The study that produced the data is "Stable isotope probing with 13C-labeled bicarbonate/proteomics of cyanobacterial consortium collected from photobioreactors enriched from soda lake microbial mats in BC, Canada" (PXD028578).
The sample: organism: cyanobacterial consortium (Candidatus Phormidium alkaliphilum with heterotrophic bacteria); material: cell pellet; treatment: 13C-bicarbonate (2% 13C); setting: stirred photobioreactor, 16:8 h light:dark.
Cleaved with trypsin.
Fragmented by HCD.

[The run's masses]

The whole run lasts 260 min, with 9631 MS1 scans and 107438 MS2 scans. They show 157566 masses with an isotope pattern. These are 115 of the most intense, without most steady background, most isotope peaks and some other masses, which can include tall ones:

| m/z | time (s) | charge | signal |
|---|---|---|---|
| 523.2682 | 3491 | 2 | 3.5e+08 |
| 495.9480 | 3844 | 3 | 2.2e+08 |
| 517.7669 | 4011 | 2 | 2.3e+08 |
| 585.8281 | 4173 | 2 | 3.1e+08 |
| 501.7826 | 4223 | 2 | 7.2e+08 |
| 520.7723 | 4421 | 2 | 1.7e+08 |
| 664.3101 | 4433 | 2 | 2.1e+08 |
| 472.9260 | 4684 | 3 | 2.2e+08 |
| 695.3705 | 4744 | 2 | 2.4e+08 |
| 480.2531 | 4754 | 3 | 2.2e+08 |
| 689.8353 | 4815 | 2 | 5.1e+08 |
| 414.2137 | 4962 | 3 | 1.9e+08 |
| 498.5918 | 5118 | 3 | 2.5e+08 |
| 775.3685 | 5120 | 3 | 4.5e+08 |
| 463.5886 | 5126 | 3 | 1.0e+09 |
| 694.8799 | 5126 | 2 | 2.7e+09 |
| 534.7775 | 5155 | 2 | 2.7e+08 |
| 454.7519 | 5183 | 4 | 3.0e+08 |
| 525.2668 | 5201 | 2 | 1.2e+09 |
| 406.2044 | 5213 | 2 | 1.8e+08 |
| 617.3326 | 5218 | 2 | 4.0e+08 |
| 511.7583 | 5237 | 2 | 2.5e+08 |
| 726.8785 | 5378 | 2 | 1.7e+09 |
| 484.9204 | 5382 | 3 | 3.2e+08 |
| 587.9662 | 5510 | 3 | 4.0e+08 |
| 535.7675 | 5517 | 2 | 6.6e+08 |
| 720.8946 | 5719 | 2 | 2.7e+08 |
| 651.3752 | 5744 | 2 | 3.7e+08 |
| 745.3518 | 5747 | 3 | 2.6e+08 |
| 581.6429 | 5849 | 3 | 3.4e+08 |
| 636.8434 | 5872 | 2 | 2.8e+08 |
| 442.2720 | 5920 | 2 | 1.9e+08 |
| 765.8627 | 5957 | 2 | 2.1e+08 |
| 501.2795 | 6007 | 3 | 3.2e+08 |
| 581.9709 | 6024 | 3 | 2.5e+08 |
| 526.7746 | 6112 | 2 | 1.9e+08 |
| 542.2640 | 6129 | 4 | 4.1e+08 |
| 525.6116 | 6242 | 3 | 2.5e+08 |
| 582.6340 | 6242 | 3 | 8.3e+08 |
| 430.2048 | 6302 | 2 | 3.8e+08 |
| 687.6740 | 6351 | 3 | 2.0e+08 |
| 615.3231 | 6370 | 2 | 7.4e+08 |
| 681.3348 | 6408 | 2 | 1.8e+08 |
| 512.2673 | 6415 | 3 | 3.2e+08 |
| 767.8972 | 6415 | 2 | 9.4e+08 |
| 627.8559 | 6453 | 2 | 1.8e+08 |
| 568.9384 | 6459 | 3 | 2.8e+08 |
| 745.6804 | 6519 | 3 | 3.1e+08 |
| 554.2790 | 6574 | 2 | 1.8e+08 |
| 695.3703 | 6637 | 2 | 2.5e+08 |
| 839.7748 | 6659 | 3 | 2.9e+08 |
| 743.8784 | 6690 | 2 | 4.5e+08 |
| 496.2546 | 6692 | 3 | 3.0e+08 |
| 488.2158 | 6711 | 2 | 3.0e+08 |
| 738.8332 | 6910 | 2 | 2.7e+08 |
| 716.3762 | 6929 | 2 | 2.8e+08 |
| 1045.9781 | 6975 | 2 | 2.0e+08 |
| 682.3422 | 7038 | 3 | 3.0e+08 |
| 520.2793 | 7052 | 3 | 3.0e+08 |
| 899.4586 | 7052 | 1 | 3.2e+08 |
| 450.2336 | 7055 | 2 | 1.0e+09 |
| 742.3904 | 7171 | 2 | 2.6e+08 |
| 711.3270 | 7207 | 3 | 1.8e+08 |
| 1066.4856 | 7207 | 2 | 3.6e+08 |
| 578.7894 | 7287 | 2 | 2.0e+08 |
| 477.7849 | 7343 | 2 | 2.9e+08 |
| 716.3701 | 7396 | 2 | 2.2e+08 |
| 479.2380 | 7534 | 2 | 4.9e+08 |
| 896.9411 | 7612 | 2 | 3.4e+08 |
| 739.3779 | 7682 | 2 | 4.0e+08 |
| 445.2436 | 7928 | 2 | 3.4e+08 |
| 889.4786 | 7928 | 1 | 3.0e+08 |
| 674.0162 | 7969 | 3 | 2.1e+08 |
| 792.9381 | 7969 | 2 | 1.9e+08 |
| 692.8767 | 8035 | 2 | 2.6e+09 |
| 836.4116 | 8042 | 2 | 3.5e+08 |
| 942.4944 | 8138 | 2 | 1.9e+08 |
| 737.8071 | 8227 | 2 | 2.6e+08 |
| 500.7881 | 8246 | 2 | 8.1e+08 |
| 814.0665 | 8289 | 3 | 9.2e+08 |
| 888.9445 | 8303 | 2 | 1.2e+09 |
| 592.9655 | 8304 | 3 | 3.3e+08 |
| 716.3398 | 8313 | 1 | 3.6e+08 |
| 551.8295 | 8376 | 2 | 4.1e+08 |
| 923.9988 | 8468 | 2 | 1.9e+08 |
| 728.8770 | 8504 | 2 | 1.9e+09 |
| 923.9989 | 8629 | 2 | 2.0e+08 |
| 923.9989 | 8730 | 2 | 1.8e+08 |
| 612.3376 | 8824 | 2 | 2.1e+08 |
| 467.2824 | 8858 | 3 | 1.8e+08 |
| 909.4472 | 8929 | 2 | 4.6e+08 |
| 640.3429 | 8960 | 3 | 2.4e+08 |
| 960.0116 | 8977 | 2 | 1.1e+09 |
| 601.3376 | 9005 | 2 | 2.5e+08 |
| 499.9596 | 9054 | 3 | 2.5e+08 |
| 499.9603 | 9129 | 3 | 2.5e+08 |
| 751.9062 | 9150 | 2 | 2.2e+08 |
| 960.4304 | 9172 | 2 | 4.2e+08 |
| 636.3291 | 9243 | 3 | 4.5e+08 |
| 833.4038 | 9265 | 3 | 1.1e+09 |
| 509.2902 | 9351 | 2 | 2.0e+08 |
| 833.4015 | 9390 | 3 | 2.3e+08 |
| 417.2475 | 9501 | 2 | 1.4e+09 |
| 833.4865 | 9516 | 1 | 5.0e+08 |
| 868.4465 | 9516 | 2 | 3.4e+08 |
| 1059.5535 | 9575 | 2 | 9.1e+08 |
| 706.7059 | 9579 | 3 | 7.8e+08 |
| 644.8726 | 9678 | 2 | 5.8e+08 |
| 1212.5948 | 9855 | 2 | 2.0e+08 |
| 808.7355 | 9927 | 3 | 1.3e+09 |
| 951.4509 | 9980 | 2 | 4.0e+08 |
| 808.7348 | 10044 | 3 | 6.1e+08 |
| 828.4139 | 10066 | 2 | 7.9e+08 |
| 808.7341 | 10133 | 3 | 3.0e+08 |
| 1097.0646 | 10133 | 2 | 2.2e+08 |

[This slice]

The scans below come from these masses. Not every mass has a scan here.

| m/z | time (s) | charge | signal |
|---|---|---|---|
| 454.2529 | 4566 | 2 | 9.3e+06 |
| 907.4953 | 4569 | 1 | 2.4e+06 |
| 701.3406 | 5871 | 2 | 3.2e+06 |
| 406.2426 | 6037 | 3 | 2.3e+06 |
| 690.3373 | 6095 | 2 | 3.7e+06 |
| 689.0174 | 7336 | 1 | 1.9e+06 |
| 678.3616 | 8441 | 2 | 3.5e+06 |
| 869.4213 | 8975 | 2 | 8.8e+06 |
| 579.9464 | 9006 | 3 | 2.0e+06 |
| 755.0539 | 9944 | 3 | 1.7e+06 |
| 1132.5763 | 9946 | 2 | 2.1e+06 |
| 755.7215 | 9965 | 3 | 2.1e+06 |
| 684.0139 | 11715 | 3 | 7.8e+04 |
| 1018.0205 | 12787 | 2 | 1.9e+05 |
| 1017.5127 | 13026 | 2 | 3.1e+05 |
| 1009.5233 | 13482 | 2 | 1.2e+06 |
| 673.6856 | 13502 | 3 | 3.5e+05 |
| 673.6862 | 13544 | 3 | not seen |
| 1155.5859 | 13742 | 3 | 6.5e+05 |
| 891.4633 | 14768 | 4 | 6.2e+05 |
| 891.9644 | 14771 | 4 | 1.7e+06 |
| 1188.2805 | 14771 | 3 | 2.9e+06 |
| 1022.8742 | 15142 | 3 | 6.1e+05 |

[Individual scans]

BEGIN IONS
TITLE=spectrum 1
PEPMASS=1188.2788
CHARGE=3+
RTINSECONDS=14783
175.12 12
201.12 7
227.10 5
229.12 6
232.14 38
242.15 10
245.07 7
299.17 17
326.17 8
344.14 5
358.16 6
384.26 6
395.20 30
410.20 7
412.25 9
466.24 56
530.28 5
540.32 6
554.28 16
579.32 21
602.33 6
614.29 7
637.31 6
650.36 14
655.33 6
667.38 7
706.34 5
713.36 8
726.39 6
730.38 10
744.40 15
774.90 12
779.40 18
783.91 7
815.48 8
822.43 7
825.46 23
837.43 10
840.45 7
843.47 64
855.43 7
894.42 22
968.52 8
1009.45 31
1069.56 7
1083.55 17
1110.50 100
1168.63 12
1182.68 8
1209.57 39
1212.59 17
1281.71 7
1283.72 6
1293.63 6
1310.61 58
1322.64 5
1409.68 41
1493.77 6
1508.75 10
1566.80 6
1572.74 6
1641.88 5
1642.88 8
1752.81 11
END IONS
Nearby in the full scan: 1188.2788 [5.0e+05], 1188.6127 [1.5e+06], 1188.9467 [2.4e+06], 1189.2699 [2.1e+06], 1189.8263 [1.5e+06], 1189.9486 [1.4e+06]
Candidates: {"IQGIGAGFVPEVLDTSLIDEVVTVTDDEAIAYGR": "99%"}
Fragment matches:
- 175.12: y1
- 201.12: int SL
- 227.10: int PE
- 229.12: int EV
- 232.14: y2
- 242.15: b2
- 245.07: int DE
- 299.17: b3
- 326.17: int VPE
- 344.14: int DEV
- 358.16: int IDE
- 384.26: a4
- 395.20: y3
- 412.25: b4
- 466.24: y4
- 554.28: int PEVLD
- 579.32: y5
- 650.36: y6
- 655.33: int PEVLDT
- 726.39: b8-H2O
- 744.40: b8
- 779.40: y7
- 815.48: a9
- 825.46: b9-H2O
- 843.47: b9
- 894.42: y8
- 1009.45: y9
- 1069.56: b11
- 1110.50: y10
- 1168.63: b12
- 1209.57: y11
- 1281.71: b13
- 1310.61: y12
- 1409.68: y13
- 1508.75: y14
- 1566.80: b16-H2O
- 1752.81: y16

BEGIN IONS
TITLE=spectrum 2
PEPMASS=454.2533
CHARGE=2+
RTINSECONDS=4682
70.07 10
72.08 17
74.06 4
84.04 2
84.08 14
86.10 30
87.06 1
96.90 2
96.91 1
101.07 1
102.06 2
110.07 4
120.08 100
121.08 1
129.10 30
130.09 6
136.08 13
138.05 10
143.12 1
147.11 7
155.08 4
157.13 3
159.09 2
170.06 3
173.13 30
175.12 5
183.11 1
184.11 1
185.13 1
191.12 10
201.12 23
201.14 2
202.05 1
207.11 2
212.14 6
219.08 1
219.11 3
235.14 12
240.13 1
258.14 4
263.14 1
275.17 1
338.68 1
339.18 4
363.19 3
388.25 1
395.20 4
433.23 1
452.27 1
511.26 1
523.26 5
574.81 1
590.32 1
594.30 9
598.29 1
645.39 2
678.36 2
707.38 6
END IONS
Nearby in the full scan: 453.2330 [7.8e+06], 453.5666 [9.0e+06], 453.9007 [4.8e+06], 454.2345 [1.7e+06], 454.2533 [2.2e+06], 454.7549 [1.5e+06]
Candidates: {"SLLAQGYR": "99%"}
Fragment matches:
- 84.04: imm Q-NH3
- 86.10: imm L/I
- 101.07: imm Q
- 136.08: imm Y
- 173.13: a2
- 175.12: y1
- 183.11: b2-H2O
- 201.12: b2
- 395.20: y3
- 523.26: y4
- 594.30: y5
- 707.38: y6

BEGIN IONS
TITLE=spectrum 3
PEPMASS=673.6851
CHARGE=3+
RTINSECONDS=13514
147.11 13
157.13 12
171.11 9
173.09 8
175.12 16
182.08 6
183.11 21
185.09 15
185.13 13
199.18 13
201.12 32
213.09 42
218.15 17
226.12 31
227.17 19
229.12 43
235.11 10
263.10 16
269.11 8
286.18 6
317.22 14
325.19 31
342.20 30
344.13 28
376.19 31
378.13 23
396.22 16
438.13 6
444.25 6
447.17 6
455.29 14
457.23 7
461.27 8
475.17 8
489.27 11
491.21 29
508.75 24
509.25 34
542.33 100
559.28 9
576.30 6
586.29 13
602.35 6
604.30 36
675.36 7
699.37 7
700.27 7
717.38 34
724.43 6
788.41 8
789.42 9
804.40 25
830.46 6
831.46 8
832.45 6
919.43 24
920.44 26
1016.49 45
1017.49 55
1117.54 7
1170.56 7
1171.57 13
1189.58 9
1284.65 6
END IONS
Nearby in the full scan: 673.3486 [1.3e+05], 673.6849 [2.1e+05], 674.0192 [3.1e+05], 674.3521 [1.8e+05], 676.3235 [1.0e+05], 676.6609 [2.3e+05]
Candidates: {"LDFDLLIATPDMMPQVAK picked at isotope +1": "99%"}
Fragment matches:
- 147.11: y1
- 157.13: int IA-CO
- 171.11: int VA
- 173.09: int AT
- 185.09: int PD-CO
- 185.13: int IA
- 199.18: int LL-CO
- 201.12: a2
- 213.09: int PD
- 218.15: y2
- 226.12: int PQ
- 227.17: int LL
- 229.12: b2
- 235.11: int DF-CO
- 263.10: int DF
- 286.18: int IAT
- 317.22: y3
- 325.19: int PQV
- 342.20: int DLL
- 344.13: int PDM
- 376.19: b3
- 378.13: int DFD
- 396.22: int PQVA
- 455.29: int DLLI
- 475.17: int PDMM
- 489.27: int FDLL
- 491.21: b4
- 508.75: y9²⁺
- 509.25: y9²⁺ isotope
- 542.33: y5
- 576.30: a5
- 586.29: b5-H2O
- 604.30: b5
- 699.37: b6-H2O
- 700.27: int PDMMPQ
- 717.38: b6
- 804.40: y7
- 830.46: b7
- 919.43: y8
- 920.44: y8 isotope
- 1016.49: y9
- 1017.49: y9 isotope
- 1117.54: y10
- 1170.56: y11-H2O
- 1171.57: y11-H2O isotope

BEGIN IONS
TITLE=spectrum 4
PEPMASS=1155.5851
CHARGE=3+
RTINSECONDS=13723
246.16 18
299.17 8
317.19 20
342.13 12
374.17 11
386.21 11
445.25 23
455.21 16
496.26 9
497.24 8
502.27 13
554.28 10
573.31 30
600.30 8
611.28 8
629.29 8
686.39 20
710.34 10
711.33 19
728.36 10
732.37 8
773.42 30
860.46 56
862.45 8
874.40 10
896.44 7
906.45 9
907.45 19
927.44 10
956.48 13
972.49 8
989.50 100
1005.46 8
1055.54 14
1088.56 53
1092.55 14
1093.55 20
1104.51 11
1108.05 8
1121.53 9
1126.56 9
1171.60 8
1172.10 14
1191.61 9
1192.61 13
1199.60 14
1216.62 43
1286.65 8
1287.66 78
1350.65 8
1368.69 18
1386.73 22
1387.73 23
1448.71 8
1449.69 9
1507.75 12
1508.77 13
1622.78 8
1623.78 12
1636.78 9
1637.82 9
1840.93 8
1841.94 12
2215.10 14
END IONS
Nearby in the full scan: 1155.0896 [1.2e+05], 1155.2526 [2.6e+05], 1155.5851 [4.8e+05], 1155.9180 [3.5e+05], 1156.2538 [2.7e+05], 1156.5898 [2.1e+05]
Candidates: {"GLNTGADVYMVKPFEPDELVAQVESSLQQAAR picked at isotope +2": "99%"}
Fragment matches:
- 246.16: y2
- 299.17: int VAQ
- 317.19: y3
- 342.13: int EPD
- 374.17: int PFE
- 386.21: b4
- 445.25: y4
- 455.21: int PDEL
- 496.26: b6-H2O
- 497.24: b6-NH3
- 554.28: int PDELV
- 573.31: y5
- 600.30: y11-NH3²⁺
- 611.28: b7-H2O
- 629.29: b7
- 686.39: y6
- 710.34: b8-H2O
- 711.33: b8-NH3
- 728.36: b8
- 773.42: y7
- 860.46: y8
- 874.40: b9-NH3
- 989.50: y9
- 1088.56: y10
- 1104.51: b11-NH3
- 1121.53: b11
- 1171.60: y21²⁺
- 1172.10: y21²⁺ isotope
- 1199.60: y11-NH3
- 1216.62: y11
- 1286.65: y23²⁺
- 1287.66: y12
- 1386.73: y13
- 1387.73: y13 isotope
- 1622.78: b15
- 1623.78: b15 isotope
- 1637.82: y30-H2O²⁺
- 1840.93: y17
- 1841.94: y17 isotope

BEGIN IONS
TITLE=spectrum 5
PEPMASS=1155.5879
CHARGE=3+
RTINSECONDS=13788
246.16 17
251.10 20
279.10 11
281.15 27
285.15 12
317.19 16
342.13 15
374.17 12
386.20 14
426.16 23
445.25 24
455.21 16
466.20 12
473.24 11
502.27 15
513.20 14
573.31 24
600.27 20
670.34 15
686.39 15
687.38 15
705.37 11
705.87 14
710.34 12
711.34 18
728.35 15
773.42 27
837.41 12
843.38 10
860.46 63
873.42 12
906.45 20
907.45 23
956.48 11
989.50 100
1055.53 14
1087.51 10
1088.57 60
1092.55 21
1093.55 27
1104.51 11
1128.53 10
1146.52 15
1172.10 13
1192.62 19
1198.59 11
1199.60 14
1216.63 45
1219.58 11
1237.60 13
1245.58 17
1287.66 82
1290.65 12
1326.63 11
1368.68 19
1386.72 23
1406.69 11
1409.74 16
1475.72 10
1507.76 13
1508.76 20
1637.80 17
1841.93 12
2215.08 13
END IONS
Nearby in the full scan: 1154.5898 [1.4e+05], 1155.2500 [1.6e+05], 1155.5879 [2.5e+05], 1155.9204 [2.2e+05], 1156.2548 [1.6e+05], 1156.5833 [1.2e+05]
Candidates: {"GLNTGADVYMVKPFEPDELVAQVESSLQQAAR picked at isotope +2": "90%"}
Fragment matches:
- 246.16: y2
- 285.15: b3
- 317.19: y3
- 342.13: int EPD
- 374.17: int PFE
- 386.20: b4
- 445.25: y4
- 455.21: int PDEL
- 502.27: int KPFE
- 573.31: y5
- 686.39: y6
- 710.34: b8-H2O
- 711.34: b8-NH3
- 728.35: b8
- 773.42: y7
- 860.46: y8
- 989.50: y9
- 1088.57: y10
- 1199.60: y11-NH3
- 1216.63: y11
- 1237.60: b23²⁺
- 1287.66: y12
- 1386.72: y13
- 1475.72: b14-H2O
- 1637.80: y30-H2O²⁺

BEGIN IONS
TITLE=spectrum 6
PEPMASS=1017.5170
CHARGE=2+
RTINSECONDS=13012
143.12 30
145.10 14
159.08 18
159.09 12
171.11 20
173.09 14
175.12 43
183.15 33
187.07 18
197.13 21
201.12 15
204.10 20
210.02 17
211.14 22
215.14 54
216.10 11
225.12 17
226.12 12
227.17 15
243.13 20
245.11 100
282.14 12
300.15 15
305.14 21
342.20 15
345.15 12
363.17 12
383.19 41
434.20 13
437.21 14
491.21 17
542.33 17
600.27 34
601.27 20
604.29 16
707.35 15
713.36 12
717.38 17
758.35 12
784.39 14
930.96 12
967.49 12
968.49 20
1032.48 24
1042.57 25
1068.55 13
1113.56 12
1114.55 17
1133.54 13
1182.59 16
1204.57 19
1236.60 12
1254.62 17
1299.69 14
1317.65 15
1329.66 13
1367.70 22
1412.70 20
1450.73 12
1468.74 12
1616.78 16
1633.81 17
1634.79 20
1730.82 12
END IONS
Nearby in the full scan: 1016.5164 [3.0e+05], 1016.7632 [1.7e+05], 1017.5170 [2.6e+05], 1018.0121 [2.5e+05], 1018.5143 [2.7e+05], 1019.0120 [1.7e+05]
Candidates: {"LDFDLLIATPDMM(+15.99)PQVAK": "45%", "LDFDLLIATPDM(+15.99)MPQVAK": "40%"}
Positional isomers that this scan does not fully resolve.
Fragment matches, assuming the first:
- 201.12: a2
- 491.21: b4
- 542.33: y5
- 604.29: b5
- 707.35: y13-NH3²⁺
- 717.38: b6
- 1032.48: y9
- 1133.54: y10
- 1204.57: y11
- 1317.65: y12
- 1412.70: y13-H2O

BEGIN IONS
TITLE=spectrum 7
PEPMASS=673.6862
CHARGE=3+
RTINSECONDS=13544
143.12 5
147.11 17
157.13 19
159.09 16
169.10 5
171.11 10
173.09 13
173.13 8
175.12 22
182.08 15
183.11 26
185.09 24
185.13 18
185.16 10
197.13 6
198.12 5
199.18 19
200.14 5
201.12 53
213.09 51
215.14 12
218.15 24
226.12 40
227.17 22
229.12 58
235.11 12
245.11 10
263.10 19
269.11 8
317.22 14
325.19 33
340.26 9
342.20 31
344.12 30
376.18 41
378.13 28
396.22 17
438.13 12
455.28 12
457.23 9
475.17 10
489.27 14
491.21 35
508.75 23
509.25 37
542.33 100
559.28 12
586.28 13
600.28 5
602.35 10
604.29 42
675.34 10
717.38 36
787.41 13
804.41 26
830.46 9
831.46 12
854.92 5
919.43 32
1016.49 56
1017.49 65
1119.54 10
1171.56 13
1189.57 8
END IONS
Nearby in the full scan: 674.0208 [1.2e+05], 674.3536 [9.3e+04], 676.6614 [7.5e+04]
Candidates: {"LDFDLLIATPDMMPQVAK picked at isotope +1": "99%"}
Fragment matches:
- 143.12: int VA-CO
- 147.11: y1
- 157.13: int IA-CO
- 171.11: int VA
- 173.09: int AT
- 185.09: int PD-CO
- 185.13: int IA
- 198.12: int PQ-CO
- 199.18: int LL-CO
- 200.14: y2-H2O
- 201.12: a2
- 213.09: int PD
- 218.15: y2
- 226.12: int PQ
- 227.17: int LL
- 229.12: b2
- 235.11: int DF-CO
- 263.10: int DF
- 317.22: y3
- 325.19: int PQV
- 340.26: int LLI
- 342.20: int DLL
- 344.12: int PDM
- 376.18: b3
- 378.13: int DFD
- 396.22: int PQVA
- 455.28: int DLLI
- 475.17: int PDMM
- 489.27: int FDLL
- 491.21: b4
- 508.75: y9²⁺
- 509.25: y9²⁺ isotope
- 542.33: y5
- 586.28: b5-H2O
- 604.29: b5
- 717.38: b6
- 804.41: y7
- 830.46: b7
- 831.46: b7 isotope
- 919.43: y8
- 1016.49: y9
- 1017.49: y9 isotope

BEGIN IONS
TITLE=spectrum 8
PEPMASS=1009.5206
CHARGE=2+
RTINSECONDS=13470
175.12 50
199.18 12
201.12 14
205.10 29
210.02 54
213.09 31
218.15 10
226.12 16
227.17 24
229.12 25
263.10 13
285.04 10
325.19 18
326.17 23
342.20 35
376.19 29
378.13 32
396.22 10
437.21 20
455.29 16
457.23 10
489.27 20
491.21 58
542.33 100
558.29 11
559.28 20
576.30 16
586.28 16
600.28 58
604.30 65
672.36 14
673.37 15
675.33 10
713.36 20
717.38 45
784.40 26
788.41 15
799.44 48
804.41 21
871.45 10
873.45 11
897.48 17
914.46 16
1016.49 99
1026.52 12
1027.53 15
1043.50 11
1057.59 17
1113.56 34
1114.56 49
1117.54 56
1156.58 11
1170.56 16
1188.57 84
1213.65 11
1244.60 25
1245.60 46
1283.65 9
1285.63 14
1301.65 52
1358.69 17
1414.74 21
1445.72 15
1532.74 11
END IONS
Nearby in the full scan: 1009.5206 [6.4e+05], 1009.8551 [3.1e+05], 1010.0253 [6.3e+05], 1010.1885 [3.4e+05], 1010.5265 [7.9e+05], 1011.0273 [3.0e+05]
Candidates: {"LDFDLLIATPDMMPQVAK": "99%"}
Fragment matches:
- 199.18: int LL-CO
- 201.12: a2
- 213.09: int PD
- 218.15: y2
- 226.12: int PQ
- 227.17: int LL
- 229.12: b2
- 263.10: int DF
- 325.19: int PQV
- 342.20: int DLL
- 376.19: b3
- 378.13: int DFD
- 396.22: int PQVA
- 455.29: int DLLI
- 489.27: int FDLL
- 491.21: b4
- 542.33: y5
- 559.28: y10²⁺
- 576.30: a5
- 586.28: b5-H2O
- 604.30: b5
- 673.37: y6
- 717.38: b6
- 804.41: y7
- 1016.49: y9
- 1117.54: y10
- 1170.56: y11-H2O
- 1188.57: y11
- 1283.65: y12-H2O
- 1301.65: y12
- 1414.74: y13

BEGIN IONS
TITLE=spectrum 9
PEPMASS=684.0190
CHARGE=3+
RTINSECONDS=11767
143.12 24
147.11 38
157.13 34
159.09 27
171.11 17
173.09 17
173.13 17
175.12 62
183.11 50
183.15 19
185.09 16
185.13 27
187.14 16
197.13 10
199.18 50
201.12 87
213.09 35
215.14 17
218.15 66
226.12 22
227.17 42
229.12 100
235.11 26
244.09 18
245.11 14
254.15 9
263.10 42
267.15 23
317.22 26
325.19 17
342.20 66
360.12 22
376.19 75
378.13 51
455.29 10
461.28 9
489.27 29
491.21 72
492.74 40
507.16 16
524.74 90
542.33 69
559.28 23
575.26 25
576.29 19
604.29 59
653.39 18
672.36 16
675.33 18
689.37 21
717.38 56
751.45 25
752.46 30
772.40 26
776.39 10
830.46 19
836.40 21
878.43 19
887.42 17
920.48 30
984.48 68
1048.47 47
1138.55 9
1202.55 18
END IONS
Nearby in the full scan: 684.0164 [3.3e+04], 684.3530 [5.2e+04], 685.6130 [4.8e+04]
Compared with scan 8, this peptide measures about 32.01 Da heavier. Recurring here: that scan's b2, b3, b4, b5, b6, y2 and y5. Moved by the same mass: scan 8's y9 to 1048.47.
Candidates: {"LDFDLLIATPDM(+15.99)M(+15.99)PQVAK": "90%"}
Fragment matches:
- 143.12: int VA-CO
- 147.11: y1
- 157.13: int IA-CO
- 171.11: int VA
- 173.09: int AT
- 185.09: int PD-CO
- 185.13: int IA
- 199.18: int LL-CO
- 201.12: a2
- 213.09: int PD
- 218.15: y2
- 226.12: int PQ
- 227.17: int LL
- 229.12: b2
- 235.11: int DF-CO
- 263.10: int DF
- 317.22: y3
- 325.19: int PQV
- 342.20: int DLL
- 360.12: int PDM(+15.99)
- 376.19: b3
- 378.13: int DFD
- 455.29: int DLLI
- 489.27: int FDLL
- 491.21: b4
- 492.74: y9-CH4SO²⁺
- 507.16: int PDM(+15.99)M(+15.99)
- 524.74: y9²⁺
- 542.33: y5
- 575.26: y10²⁺
- 604.29: b5
- 689.37: y6
- 717.38: b6
- 772.40: y7-CH4SO
- 830.46: b7
- 836.40: y7
- 887.42: y8-CH4SO
- 984.48: y9-CH4SO
- 1048.47: y9
- 1202.55: y11-H2O

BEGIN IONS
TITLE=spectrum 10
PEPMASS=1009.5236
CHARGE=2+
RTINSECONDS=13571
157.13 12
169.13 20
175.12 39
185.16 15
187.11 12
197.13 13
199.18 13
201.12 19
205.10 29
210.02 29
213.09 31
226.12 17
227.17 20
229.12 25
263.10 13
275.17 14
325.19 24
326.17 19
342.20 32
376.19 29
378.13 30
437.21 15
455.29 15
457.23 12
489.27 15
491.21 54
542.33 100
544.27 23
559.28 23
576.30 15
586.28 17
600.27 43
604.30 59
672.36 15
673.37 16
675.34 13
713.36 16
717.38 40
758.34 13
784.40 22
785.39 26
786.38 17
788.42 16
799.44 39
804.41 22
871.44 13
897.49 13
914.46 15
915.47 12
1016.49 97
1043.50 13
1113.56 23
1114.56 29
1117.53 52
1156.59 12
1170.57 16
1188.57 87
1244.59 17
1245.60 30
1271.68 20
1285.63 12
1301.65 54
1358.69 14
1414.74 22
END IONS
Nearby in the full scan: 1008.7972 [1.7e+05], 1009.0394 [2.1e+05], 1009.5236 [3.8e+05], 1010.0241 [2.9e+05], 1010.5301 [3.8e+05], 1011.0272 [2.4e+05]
The same precursor as scan 8, but 2 min later. Shared peaks include scan 8's y6, y7, y9, y10, y10²⁺, y11, y12 and y13.
Candidates: {"LDFDLLIATPDMMPQVAK": "99%"}
Fragment matches:
- 199.18: int LL-CO
- 201.12: a2
- 213.09: int PD
- 226.12: int PQ
- 227.17: int LL
- 229.12: b2
- 263.10: int DF
- 325.19: int PQV
- 342.20: int DLL
- 376.19: b3
- 378.13: int DFD
- 455.29: int DLLI
- 489.27: int FDLL
- 491.21: b4
- 542.33: y5
- 559.28: y10²⁺
- 576.30: a5
- 586.28: b5-H2O
- 604.30: b5
- 673.37: y6
- 717.38: b6
- 804.41: y7
- 1016.49: y9
- 1117.53: y10
- 1170.57: y11-H2O
- 1188.57: y11
- 1301.65: y12
- 1414.74: y13

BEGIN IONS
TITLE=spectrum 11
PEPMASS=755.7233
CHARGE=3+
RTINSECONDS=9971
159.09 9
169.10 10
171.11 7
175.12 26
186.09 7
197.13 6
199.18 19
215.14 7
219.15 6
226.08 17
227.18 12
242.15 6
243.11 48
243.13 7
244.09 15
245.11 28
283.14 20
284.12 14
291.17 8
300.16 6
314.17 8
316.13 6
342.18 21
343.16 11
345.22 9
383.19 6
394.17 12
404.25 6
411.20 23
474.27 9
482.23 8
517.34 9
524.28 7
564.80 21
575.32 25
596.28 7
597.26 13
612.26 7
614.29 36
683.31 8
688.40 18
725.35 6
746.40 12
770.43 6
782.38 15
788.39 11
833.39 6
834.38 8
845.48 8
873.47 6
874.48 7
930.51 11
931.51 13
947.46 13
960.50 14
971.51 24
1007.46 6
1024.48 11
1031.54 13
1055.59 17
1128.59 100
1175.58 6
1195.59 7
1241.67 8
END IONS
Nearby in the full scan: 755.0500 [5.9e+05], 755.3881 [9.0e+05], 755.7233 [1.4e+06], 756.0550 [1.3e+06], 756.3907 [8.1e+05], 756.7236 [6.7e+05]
Candidates: {"LIGSPPGFVGYDEGGQLTEAVR picked at isotope +3": "90%"}
Fragment matches:
- 175.12: y1
- 199.18: a2
- 227.18: b2
- 345.22: y3
- 474.27: y4
- 575.32: y5
- 688.40: y6
- 873.47: y8
- 930.51: y9
- 931.51: y9 isotope

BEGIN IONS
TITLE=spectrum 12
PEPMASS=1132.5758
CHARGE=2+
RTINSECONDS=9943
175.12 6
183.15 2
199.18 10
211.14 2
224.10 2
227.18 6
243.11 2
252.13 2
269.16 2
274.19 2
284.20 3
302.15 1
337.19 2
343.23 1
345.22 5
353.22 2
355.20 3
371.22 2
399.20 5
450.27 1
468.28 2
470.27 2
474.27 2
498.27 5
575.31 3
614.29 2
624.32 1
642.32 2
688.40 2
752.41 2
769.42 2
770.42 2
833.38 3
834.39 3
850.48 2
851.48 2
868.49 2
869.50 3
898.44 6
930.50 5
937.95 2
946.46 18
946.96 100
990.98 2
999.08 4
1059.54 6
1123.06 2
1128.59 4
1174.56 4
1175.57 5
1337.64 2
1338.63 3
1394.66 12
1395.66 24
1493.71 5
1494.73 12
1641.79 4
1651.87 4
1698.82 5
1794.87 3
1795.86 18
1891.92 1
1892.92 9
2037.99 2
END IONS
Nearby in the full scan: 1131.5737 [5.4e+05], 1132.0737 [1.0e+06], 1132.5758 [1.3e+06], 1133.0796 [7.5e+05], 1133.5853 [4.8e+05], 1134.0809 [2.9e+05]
Candidates: {"LIGSPPGFVGYDEGGQLTEAVR picked at isotope +2": "99%"}
Fragment matches:
- 175.12: y1
- 199.18: a2
- 227.18: b2
- 243.11: int GGQ
- 252.13: int PPG
- 274.19: y2
- 284.20: b3
- 302.15: int PGF
- 343.23: a4
- 345.22: y3
- 353.22: b4-H2O
- 355.20: int IGSP
- 371.22: b4
- 399.20: int PPGF
- 450.27: b5-H2O
- 468.28: b5
- 474.27: y4
- 498.27: int PPGFV
- 575.31: y5
- 688.40: y6
- 769.42: b8
- 770.42: b8 isotope
- 850.48: b9-H2O
- 851.48: b9-H2O isotope
- 868.49: b9
- 869.50: b9 isotope
- 930.50: y9
- 937.95: y18-NH3²⁺
- 946.46: y18²⁺
- 946.96: y18²⁺ isotope
- 1059.54: y10
- 1123.06: precursor-NH3²⁺
- 1174.56: y11
- 1175.57: y11 isotope
- 1337.64: y12
- 1338.63: y12 isotope
- 1394.66: y13
- 1395.66: y13 isotope
- 1493.71: y14
- 1494.73: y14 isotope
- 1794.87: y17
- 1795.86: y17 isotope
- 1891.92: y18
- 1892.92: y18 isotope

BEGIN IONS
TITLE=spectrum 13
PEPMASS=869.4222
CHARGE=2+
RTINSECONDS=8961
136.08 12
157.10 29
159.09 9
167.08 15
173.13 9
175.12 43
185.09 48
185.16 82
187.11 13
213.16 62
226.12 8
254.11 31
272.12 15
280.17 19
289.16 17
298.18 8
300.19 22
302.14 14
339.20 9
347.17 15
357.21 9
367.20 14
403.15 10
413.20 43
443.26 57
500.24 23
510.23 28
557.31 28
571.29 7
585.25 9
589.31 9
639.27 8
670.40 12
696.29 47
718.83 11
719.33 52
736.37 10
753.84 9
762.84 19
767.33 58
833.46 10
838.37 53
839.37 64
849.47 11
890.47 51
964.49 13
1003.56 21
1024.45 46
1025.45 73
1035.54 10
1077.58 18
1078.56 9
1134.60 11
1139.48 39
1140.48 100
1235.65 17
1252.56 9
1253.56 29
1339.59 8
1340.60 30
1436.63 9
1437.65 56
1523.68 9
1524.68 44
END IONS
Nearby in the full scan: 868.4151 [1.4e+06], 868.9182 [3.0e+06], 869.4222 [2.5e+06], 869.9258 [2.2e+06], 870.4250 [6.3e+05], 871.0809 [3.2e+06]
Candidates: {"C(+57.02)DTGNILDIFGKDNR": "90%"}
Fragment matches:
- 175.12: y1
- 289.16: y2
- 589.31: y5
- 736.37: y6
- 849.47: y7
- 964.49: y8
- 1077.58: y9

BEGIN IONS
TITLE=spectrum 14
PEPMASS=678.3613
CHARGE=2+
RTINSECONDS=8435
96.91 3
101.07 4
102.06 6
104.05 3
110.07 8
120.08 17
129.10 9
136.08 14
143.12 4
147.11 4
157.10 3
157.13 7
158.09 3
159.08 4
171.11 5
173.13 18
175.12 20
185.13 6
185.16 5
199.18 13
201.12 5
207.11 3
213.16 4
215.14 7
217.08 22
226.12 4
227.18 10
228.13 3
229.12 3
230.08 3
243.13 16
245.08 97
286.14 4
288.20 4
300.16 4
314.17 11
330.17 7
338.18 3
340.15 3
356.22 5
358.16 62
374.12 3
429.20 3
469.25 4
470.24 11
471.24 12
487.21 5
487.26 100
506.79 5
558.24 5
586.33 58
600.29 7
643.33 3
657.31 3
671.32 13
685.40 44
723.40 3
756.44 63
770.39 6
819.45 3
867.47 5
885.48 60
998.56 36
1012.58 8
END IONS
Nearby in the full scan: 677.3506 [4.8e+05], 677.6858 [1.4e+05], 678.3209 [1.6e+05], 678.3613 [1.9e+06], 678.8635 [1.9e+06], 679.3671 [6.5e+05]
Candidates: no confident match

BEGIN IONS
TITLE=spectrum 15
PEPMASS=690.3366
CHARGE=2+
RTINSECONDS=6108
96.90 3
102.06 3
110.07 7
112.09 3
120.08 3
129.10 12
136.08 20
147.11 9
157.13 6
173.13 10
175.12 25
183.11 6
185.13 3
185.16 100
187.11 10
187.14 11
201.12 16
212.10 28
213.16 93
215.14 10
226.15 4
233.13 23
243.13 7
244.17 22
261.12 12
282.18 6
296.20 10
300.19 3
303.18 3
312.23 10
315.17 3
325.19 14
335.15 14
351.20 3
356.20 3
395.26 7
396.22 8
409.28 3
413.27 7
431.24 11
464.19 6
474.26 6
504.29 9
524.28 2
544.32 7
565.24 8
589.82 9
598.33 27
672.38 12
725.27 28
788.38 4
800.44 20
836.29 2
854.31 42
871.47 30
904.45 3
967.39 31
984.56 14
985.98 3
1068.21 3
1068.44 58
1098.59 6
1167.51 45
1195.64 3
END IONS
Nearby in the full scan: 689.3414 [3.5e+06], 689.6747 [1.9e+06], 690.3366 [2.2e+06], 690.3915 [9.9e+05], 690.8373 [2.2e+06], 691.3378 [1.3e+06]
Candidates: {"IVVTLEC(+57.02)TEC(+57.02)R": "99%"}
Fragment matches:
- 102.06: imm E
- 112.09: imm R-NH3
- 173.13: int VT-CO
- 175.12: y1
- 183.11: int VT-H2O
- 185.16: a2
- 187.14: int TL-CO
- 201.12: int VT
- 213.16: b2
- 215.14: int TL
- 243.13: int LE
- 282.18: int VVT-H2O
- 300.19: int VVT
- 312.23: b3
- 335.15: y2
- 395.26: b4-H2O
- 413.27: b4
- 464.19: y3
- 565.24: y4
- 725.27: y5
- 836.29: y6-H2O
- 854.31: y6
- 967.39: y7
- 1068.44: y8
- 1167.51: y9

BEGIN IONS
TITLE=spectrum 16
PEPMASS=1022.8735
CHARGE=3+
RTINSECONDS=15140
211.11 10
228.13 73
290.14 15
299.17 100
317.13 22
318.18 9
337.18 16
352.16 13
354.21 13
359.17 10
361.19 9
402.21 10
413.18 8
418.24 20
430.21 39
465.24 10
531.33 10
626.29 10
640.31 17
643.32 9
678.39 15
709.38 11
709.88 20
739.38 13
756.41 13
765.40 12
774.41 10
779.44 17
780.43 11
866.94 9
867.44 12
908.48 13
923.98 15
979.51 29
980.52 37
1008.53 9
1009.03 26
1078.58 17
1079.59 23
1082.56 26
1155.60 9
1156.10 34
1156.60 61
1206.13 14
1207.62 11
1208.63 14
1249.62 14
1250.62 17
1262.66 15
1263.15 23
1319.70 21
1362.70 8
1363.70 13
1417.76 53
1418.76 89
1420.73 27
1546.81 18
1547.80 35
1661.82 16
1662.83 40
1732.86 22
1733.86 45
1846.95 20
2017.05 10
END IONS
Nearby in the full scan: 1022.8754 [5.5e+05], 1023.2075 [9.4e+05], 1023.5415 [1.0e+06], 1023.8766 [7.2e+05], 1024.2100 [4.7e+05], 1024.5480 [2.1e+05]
Candidates: {"INAMLNVFFGLLADEPLEVAETFIKDR picked at isotope +1": "99%"}
Fragment matches:
- 211.11: b2-NH3
- 228.13: b2
- 290.14: y2
- 299.17: b3
- 317.13: int NAM
- 318.18: int FGL
- 352.16: int FFG
- 359.17: int MLN
- 361.19: int NVF
- 402.21: a4
- 413.18: b4-NH3
- 418.24: y3
- 430.21: b4
- 465.24: int FFGL
- 531.33: y4
- 640.31: b6-NH3
- 678.39: y5
- 709.38: y12²⁺
- 709.88: y12²⁺ isotope
- 739.38: b7-NH3
- 756.41: b7
- 779.44: y6
- 866.94: y15²⁺
- 867.44: y15²⁺ isotope
- 908.48: y7
- 979.51: y8
- 980.52: y8 isotope
- 1008.53: y18²⁺
- 1009.03: y18²⁺ isotope
- 1078.58: y9
- 1079.59: y9 isotope
- 1155.60: y20²⁺
- 1156.10: y20²⁺ isotope
- 1156.60: y20²⁺ 2nd isotope
- 1207.62: y10
- 1208.63: y10 isotope
- 1417.76: y12
- 1418.76: y12 isotope
- 1546.81: y13
- 1547.80: y13 isotope
- 1661.82: y14
- 1662.83: y14 isotope
- 1732.86: y15
- 1733.86: y15 isotope

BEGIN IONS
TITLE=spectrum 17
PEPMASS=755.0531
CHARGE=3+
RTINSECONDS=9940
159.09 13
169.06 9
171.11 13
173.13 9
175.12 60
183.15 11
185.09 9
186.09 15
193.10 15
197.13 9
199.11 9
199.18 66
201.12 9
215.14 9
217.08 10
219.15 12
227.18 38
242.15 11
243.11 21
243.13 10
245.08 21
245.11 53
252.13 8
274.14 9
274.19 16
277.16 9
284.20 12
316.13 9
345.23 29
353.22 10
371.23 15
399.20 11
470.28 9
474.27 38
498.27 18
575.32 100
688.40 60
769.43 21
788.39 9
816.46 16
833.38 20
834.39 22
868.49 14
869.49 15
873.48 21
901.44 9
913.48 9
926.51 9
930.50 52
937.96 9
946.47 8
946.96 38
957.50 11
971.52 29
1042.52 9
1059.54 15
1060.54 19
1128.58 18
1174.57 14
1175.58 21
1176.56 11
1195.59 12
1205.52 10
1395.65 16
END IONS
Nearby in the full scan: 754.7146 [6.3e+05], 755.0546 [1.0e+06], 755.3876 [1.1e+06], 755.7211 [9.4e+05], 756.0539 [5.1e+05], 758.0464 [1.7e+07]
Candidates: {"LIGSPPGFVGYDEGGQLTEAVR picked at isotope +1": "99%"}
Fragment matches:
- 171.11: int IG
- 175.12: y1
- 185.09: int SP
- 186.09: int GQ
- 197.13: int LT-H2O
- 199.18: a2
- 215.14: int LT
- 217.08: int DE-CO
- 227.18: b2
- 242.15: int QL
- 243.11: int GGQ
- 245.08: int DE
- 252.13: int PPG
- 274.19: y2
- 284.20: b3
- 345.23: y3
- 353.22: b4-H2O
- 371.23: b4
- 399.20: int PPGF
- 474.27: y4
- 498.27: int PPGFV
- 575.32: y5
- 688.40: y6
- 769.43: b8
- 816.46: y7
- 868.49: b9
- 869.49: b9 isotope
- 873.48: y8
- 913.48: y9-NH3
- 930.50: y9
- 946.47: y18²⁺
- 1042.52: y10-NH3
- 1059.54: y10
- 1060.54: y10 isotope
- 1174.57: y11
- 1175.58: y11 isotope

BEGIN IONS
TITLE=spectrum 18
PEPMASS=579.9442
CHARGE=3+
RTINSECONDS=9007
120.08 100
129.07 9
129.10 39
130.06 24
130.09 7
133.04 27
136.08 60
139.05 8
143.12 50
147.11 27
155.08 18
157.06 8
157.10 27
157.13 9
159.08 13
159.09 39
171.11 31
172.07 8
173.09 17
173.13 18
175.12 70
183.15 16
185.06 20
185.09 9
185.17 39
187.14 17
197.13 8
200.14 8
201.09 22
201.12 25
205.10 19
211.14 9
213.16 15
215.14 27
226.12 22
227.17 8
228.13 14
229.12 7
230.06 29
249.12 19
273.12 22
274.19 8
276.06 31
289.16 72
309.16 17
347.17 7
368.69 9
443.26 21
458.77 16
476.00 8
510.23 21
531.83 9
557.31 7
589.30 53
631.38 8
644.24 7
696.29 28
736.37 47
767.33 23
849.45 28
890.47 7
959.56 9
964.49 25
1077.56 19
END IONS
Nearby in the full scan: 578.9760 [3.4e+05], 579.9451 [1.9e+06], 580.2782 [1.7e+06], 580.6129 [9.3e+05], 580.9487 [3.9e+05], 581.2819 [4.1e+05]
Same neutral mass as scan 13, in a different charge state. Shared peaks include scan 13's y1, y2, y5, y6, y7, y8 and y9.
Candidates: {"C(+57.02)DTGNILDIFGKDNR": "99%"}
Fragment matches:
- 120.08: imm F
- 133.04: a1
- 175.12: y1
- 273.12: int TGN
- 276.06: b2
- 289.16: y2
- 368.69: y6²⁺
- 589.30: y5
- 644.24: b6-NH3
- 736.37: y6
- 849.45: y7
- 964.49: y8
- 1077.56: y9

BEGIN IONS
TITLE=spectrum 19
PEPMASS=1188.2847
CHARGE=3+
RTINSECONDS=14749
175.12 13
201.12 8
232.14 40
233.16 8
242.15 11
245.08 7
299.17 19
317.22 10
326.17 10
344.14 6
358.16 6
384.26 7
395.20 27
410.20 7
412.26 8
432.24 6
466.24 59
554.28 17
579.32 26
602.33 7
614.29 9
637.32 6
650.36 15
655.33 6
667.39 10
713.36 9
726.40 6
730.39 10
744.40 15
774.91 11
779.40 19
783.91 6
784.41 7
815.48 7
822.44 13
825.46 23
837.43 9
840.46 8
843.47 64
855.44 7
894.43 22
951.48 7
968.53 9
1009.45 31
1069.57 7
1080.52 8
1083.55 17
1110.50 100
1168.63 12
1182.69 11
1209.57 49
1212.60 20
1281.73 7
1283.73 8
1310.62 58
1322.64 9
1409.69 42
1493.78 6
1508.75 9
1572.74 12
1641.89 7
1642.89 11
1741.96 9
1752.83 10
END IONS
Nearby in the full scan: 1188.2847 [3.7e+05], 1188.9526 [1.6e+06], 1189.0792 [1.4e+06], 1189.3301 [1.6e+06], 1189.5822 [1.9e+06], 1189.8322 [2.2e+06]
Same precursor as scan 1. The peaks in common include that scan's y8, y9, y10, y11, y12, y13, y14 and y16.
Candidates: {"IQGIGAGFVPEVLDTSLIDEVVTVTDDEAIAYGR": "90%"}
Fragment matches:
- 175.12: y1
- 201.12: int SL
- 232.14: y2
- 242.15: b2
- 245.08: int DE
- 299.17: b3
- 326.17: int VPE
- 344.14: int DEV
- 358.16: int IDE
- 384.26: a4
- 395.20: y3
- 412.26: b4
- 466.24: y4
- 554.28: int PEVLD
- 579.32: y5
- 650.36: y6
- 655.33: int PEVLDT
- 726.40: b8-H2O
- 744.40: b8
- 779.40: y7
- 825.46: b9-H2O
- 843.47: b9
- 894.43: y8
- 1009.45: y9
- 1069.57: b11
- 1110.50: y10
- 1168.63: b12
- 1209.57: y11
- 1281.73: b13
- 1310.62: y12
- 1409.69: y13
- 1508.75: y14
- 1752.83: y16

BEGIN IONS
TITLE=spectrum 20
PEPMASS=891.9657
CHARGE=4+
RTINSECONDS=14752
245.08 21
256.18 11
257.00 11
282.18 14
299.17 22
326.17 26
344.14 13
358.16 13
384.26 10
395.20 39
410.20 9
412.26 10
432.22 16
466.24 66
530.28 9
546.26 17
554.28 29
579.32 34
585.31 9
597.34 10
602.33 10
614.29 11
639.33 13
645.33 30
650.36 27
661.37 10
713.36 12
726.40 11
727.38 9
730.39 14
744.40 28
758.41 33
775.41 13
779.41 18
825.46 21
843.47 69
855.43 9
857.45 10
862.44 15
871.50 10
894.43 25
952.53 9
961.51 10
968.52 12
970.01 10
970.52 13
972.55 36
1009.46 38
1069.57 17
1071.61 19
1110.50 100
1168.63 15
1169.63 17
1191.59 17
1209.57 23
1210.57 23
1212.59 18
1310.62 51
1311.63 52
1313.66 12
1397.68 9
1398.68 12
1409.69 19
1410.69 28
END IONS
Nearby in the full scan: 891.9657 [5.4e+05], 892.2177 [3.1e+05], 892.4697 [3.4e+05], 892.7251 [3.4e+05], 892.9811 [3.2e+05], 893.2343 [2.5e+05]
Candidates: {"IQGIGAGFVPEVLDTSLIDEVVTVTDDEAIAYGR picked at isotope +2": "99%"}
Fragment matches:
- 245.08: int DE
- 299.17: b3
- 326.17: int VPE
- 344.14: int DEV
- 358.16: int IDE
- 384.26: a4
- 395.20: y3
- 412.26: b4
- 466.24: y4
- 554.28: int PEVLD
- 579.32: y5
- 597.34: b7
- 650.36: y6
- 727.38: b8-NH3
- 744.40: b8
- 779.41: y7
- 825.46: b9-H2O
- 843.47: b9
- 894.43: y8
- 1009.46: y9
- 1069.57: b11
- 1110.50: y10
- 1168.63: b12
- 1169.63: b12 isotope
- 1209.57: y11
- 1210.57: y11 isotope
- 1310.62: y12
- 1311.63: y12 isotope
- 1409.69: y13
- 1410.69: y13 isotope

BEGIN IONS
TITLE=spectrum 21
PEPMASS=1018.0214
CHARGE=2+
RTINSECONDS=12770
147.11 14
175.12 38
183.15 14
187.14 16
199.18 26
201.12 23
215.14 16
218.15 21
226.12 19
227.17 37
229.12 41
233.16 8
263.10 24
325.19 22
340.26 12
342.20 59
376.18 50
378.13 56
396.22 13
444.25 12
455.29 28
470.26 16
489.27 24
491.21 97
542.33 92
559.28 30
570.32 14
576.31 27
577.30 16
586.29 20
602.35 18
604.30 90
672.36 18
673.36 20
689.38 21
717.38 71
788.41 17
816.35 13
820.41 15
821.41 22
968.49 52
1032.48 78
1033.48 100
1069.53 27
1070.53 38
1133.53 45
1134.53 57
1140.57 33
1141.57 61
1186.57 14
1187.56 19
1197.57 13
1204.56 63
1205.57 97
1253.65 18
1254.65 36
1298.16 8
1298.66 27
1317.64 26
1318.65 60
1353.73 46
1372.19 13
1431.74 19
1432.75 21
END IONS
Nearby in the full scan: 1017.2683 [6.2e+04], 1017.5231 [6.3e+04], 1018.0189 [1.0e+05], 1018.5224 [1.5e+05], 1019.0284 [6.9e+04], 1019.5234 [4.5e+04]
Candidates: {"LDFDLLIATPDM(+15.99)MPQVAK picked at isotope +1": "90%", "LDFDLLIATPDMM(+15.99)PQVAK picked at isotope +1": "5%"}
Positional isomers that this scan does not fully resolve.
Fragment matches, assuming the first:
- 147.11: y1
- 201.12: a2
- 218.15: y2
- 229.12: b2
- 325.19: int PQV
- 340.26: int LLI
- 342.20: int DLL
- 376.18: b3
- 378.13: int DFD
- 396.22: int PQVA
- 455.29: int DLLI
- 489.27: int FDLL
- 491.21: b4
- 542.33: y5
- 586.29: b5-H2O
- 604.30: b5
- 673.36: y6
- 689.38: a6
- 717.38: b6
- 820.41: y7
- 821.41: y15-NH3²⁺
- 968.49: y9-CH4SO
- 1032.48: y9
- 1033.48: y9 isotope
- 1069.53: y10-CH4SO
- 1070.53: y10-CH4SO isotope
- 1133.53: y10
- 1134.53: y10 isotope
- 1140.57: y11-CH4SO
- 1141.57: y11-CH4SO isotope
- 1204.56: y11
- 1205.57: y11 isotope
- 1253.65: y12-CH4SO
- 1254.65: y12-CH4SO isotope
- 1317.64: y12
- 1318.65: y12 isotope

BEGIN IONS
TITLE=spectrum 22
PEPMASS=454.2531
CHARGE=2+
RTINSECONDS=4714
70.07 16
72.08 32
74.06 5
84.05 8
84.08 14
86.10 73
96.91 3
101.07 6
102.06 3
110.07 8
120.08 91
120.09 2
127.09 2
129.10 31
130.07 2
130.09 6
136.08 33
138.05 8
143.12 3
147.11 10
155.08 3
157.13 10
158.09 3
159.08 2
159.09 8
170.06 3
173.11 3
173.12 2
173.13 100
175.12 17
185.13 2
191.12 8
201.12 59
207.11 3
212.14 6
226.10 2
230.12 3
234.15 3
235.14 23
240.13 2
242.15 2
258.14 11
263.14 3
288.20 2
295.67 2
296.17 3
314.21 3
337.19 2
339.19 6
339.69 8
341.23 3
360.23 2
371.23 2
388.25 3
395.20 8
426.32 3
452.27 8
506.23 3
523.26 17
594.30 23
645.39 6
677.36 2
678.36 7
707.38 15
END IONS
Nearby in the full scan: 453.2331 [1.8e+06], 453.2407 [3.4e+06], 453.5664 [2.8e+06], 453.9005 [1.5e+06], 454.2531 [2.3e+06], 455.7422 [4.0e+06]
The same precursor as scan 2. Recurring here: scan 2's b2, y1, y3, y4, y5 and y6.
Candidates: {"SLLAQGYR": "99%"}
Fragment matches:
- 84.05: imm Q-NH3
- 86.10: imm L/I
- 101.07: imm Q
- 136.08: imm Y
- 157.13: int LA-CO
- 158.09: y1-NH3
- 173.13: a2
- 175.12: y1
- 185.13: int LA
- 201.12: b2
- 314.21: b3
- 395.20: y3
- 506.23: y4-NH3
- 523.26: y4
- 594.30: y5
- 707.38: y6

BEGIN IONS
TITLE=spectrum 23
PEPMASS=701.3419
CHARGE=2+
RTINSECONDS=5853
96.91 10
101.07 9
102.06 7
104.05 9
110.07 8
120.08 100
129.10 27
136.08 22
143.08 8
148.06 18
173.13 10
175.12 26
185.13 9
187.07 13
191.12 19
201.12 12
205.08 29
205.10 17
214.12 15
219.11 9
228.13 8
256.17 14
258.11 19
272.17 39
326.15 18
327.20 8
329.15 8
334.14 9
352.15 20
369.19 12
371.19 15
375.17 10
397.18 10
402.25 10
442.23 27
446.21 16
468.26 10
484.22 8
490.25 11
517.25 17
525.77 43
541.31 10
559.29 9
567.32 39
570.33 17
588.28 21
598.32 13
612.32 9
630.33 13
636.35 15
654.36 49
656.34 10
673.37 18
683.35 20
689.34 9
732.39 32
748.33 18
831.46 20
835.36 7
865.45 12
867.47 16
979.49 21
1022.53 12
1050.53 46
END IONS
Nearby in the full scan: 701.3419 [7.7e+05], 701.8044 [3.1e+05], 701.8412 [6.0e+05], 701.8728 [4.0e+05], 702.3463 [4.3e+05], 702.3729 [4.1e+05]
Candidates: {"RPDVVSPGGNAFGE": "99%"}
Fragment matches:
- 102.06: imm E
- 120.08: imm F
- 148.06: y1
- 187.07: y2-H2O
- 191.12: int AF-CO
- 205.08: y2
- 205.10: int FG
- 219.11: int AF
- 326.15: int PGGN
- 334.14: y3-H2O
- 352.15: y3
- 369.19: b3
- 397.18: int PGGNA
- 468.26: b4
- 490.25: b10²⁺
- 525.77: b11²⁺
- 567.32: b5
- 636.35: b6-H2O
- 654.36: b6
- 748.33: y8
- 835.36: y9
- 865.45: b9
- 979.49: b10
- 1050.53: b11

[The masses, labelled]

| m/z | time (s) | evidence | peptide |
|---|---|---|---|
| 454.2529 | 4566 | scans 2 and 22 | SLLAQGYR |
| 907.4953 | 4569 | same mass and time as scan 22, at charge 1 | SLLAQGYR |
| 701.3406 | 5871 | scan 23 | RPDVVSPGGNAFGE |
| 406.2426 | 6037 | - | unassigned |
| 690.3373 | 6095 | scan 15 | IVVTLEC(+57.02)TEC(+57.02)R |
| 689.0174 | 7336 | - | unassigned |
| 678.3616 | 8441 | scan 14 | unassigned |
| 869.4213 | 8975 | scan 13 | C(+57.02)DTGNILDIFGKDNR |
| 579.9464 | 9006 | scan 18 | C(+57.02)DTGNILDIFGKDNR |
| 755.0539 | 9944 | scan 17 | LIGSPPGFVGYDEGGQLTEAVR picked at isotope +1 |
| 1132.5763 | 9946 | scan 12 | LIGSPPGFVGYDEGGQLTEAVR picked at isotope +2 |
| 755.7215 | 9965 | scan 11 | LIGSPPGFVGYDEGGQLTEAVR picked at isotope +3 |
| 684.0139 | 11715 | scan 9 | LDFDLLIATPDM(+15.99)M(+15.99)PQVAK |
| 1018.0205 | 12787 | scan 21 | LDFDLLIATPDM(+15.99)MPQVAK picked at isotope +1 (site uncertain) |
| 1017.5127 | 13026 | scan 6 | LDFDLLIATPDMM(+15.99)PQVAK (site uncertain) |
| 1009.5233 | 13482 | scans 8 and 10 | LDFDLLIATPDMMPQVAK |
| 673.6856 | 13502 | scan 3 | LDFDLLIATPDMMPQVAK picked at isotope +1 |
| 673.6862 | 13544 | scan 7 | LDFDLLIATPDMMPQVAK picked at isotope +1 |
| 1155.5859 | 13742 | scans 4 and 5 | GLNTGADVYMVKPFEPDELVAQVESSLQQAAR picked at isotope +2 |
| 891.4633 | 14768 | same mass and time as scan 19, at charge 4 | IQGIGAGFVPEVLDTSLIDEVVTVTDDEAIAYGR |
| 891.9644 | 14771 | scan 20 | IQGIGAGFVPEVLDTSLIDEVVTVTDDEAIAYGR picked at isotope +2 |
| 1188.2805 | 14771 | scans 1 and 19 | IQGIGAGFVPEVLDTSLIDEVVTVTDDEAIAYGR |
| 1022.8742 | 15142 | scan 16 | INAMLNVFFGLLADEPLEVAETFIKDR picked at isotope +1 |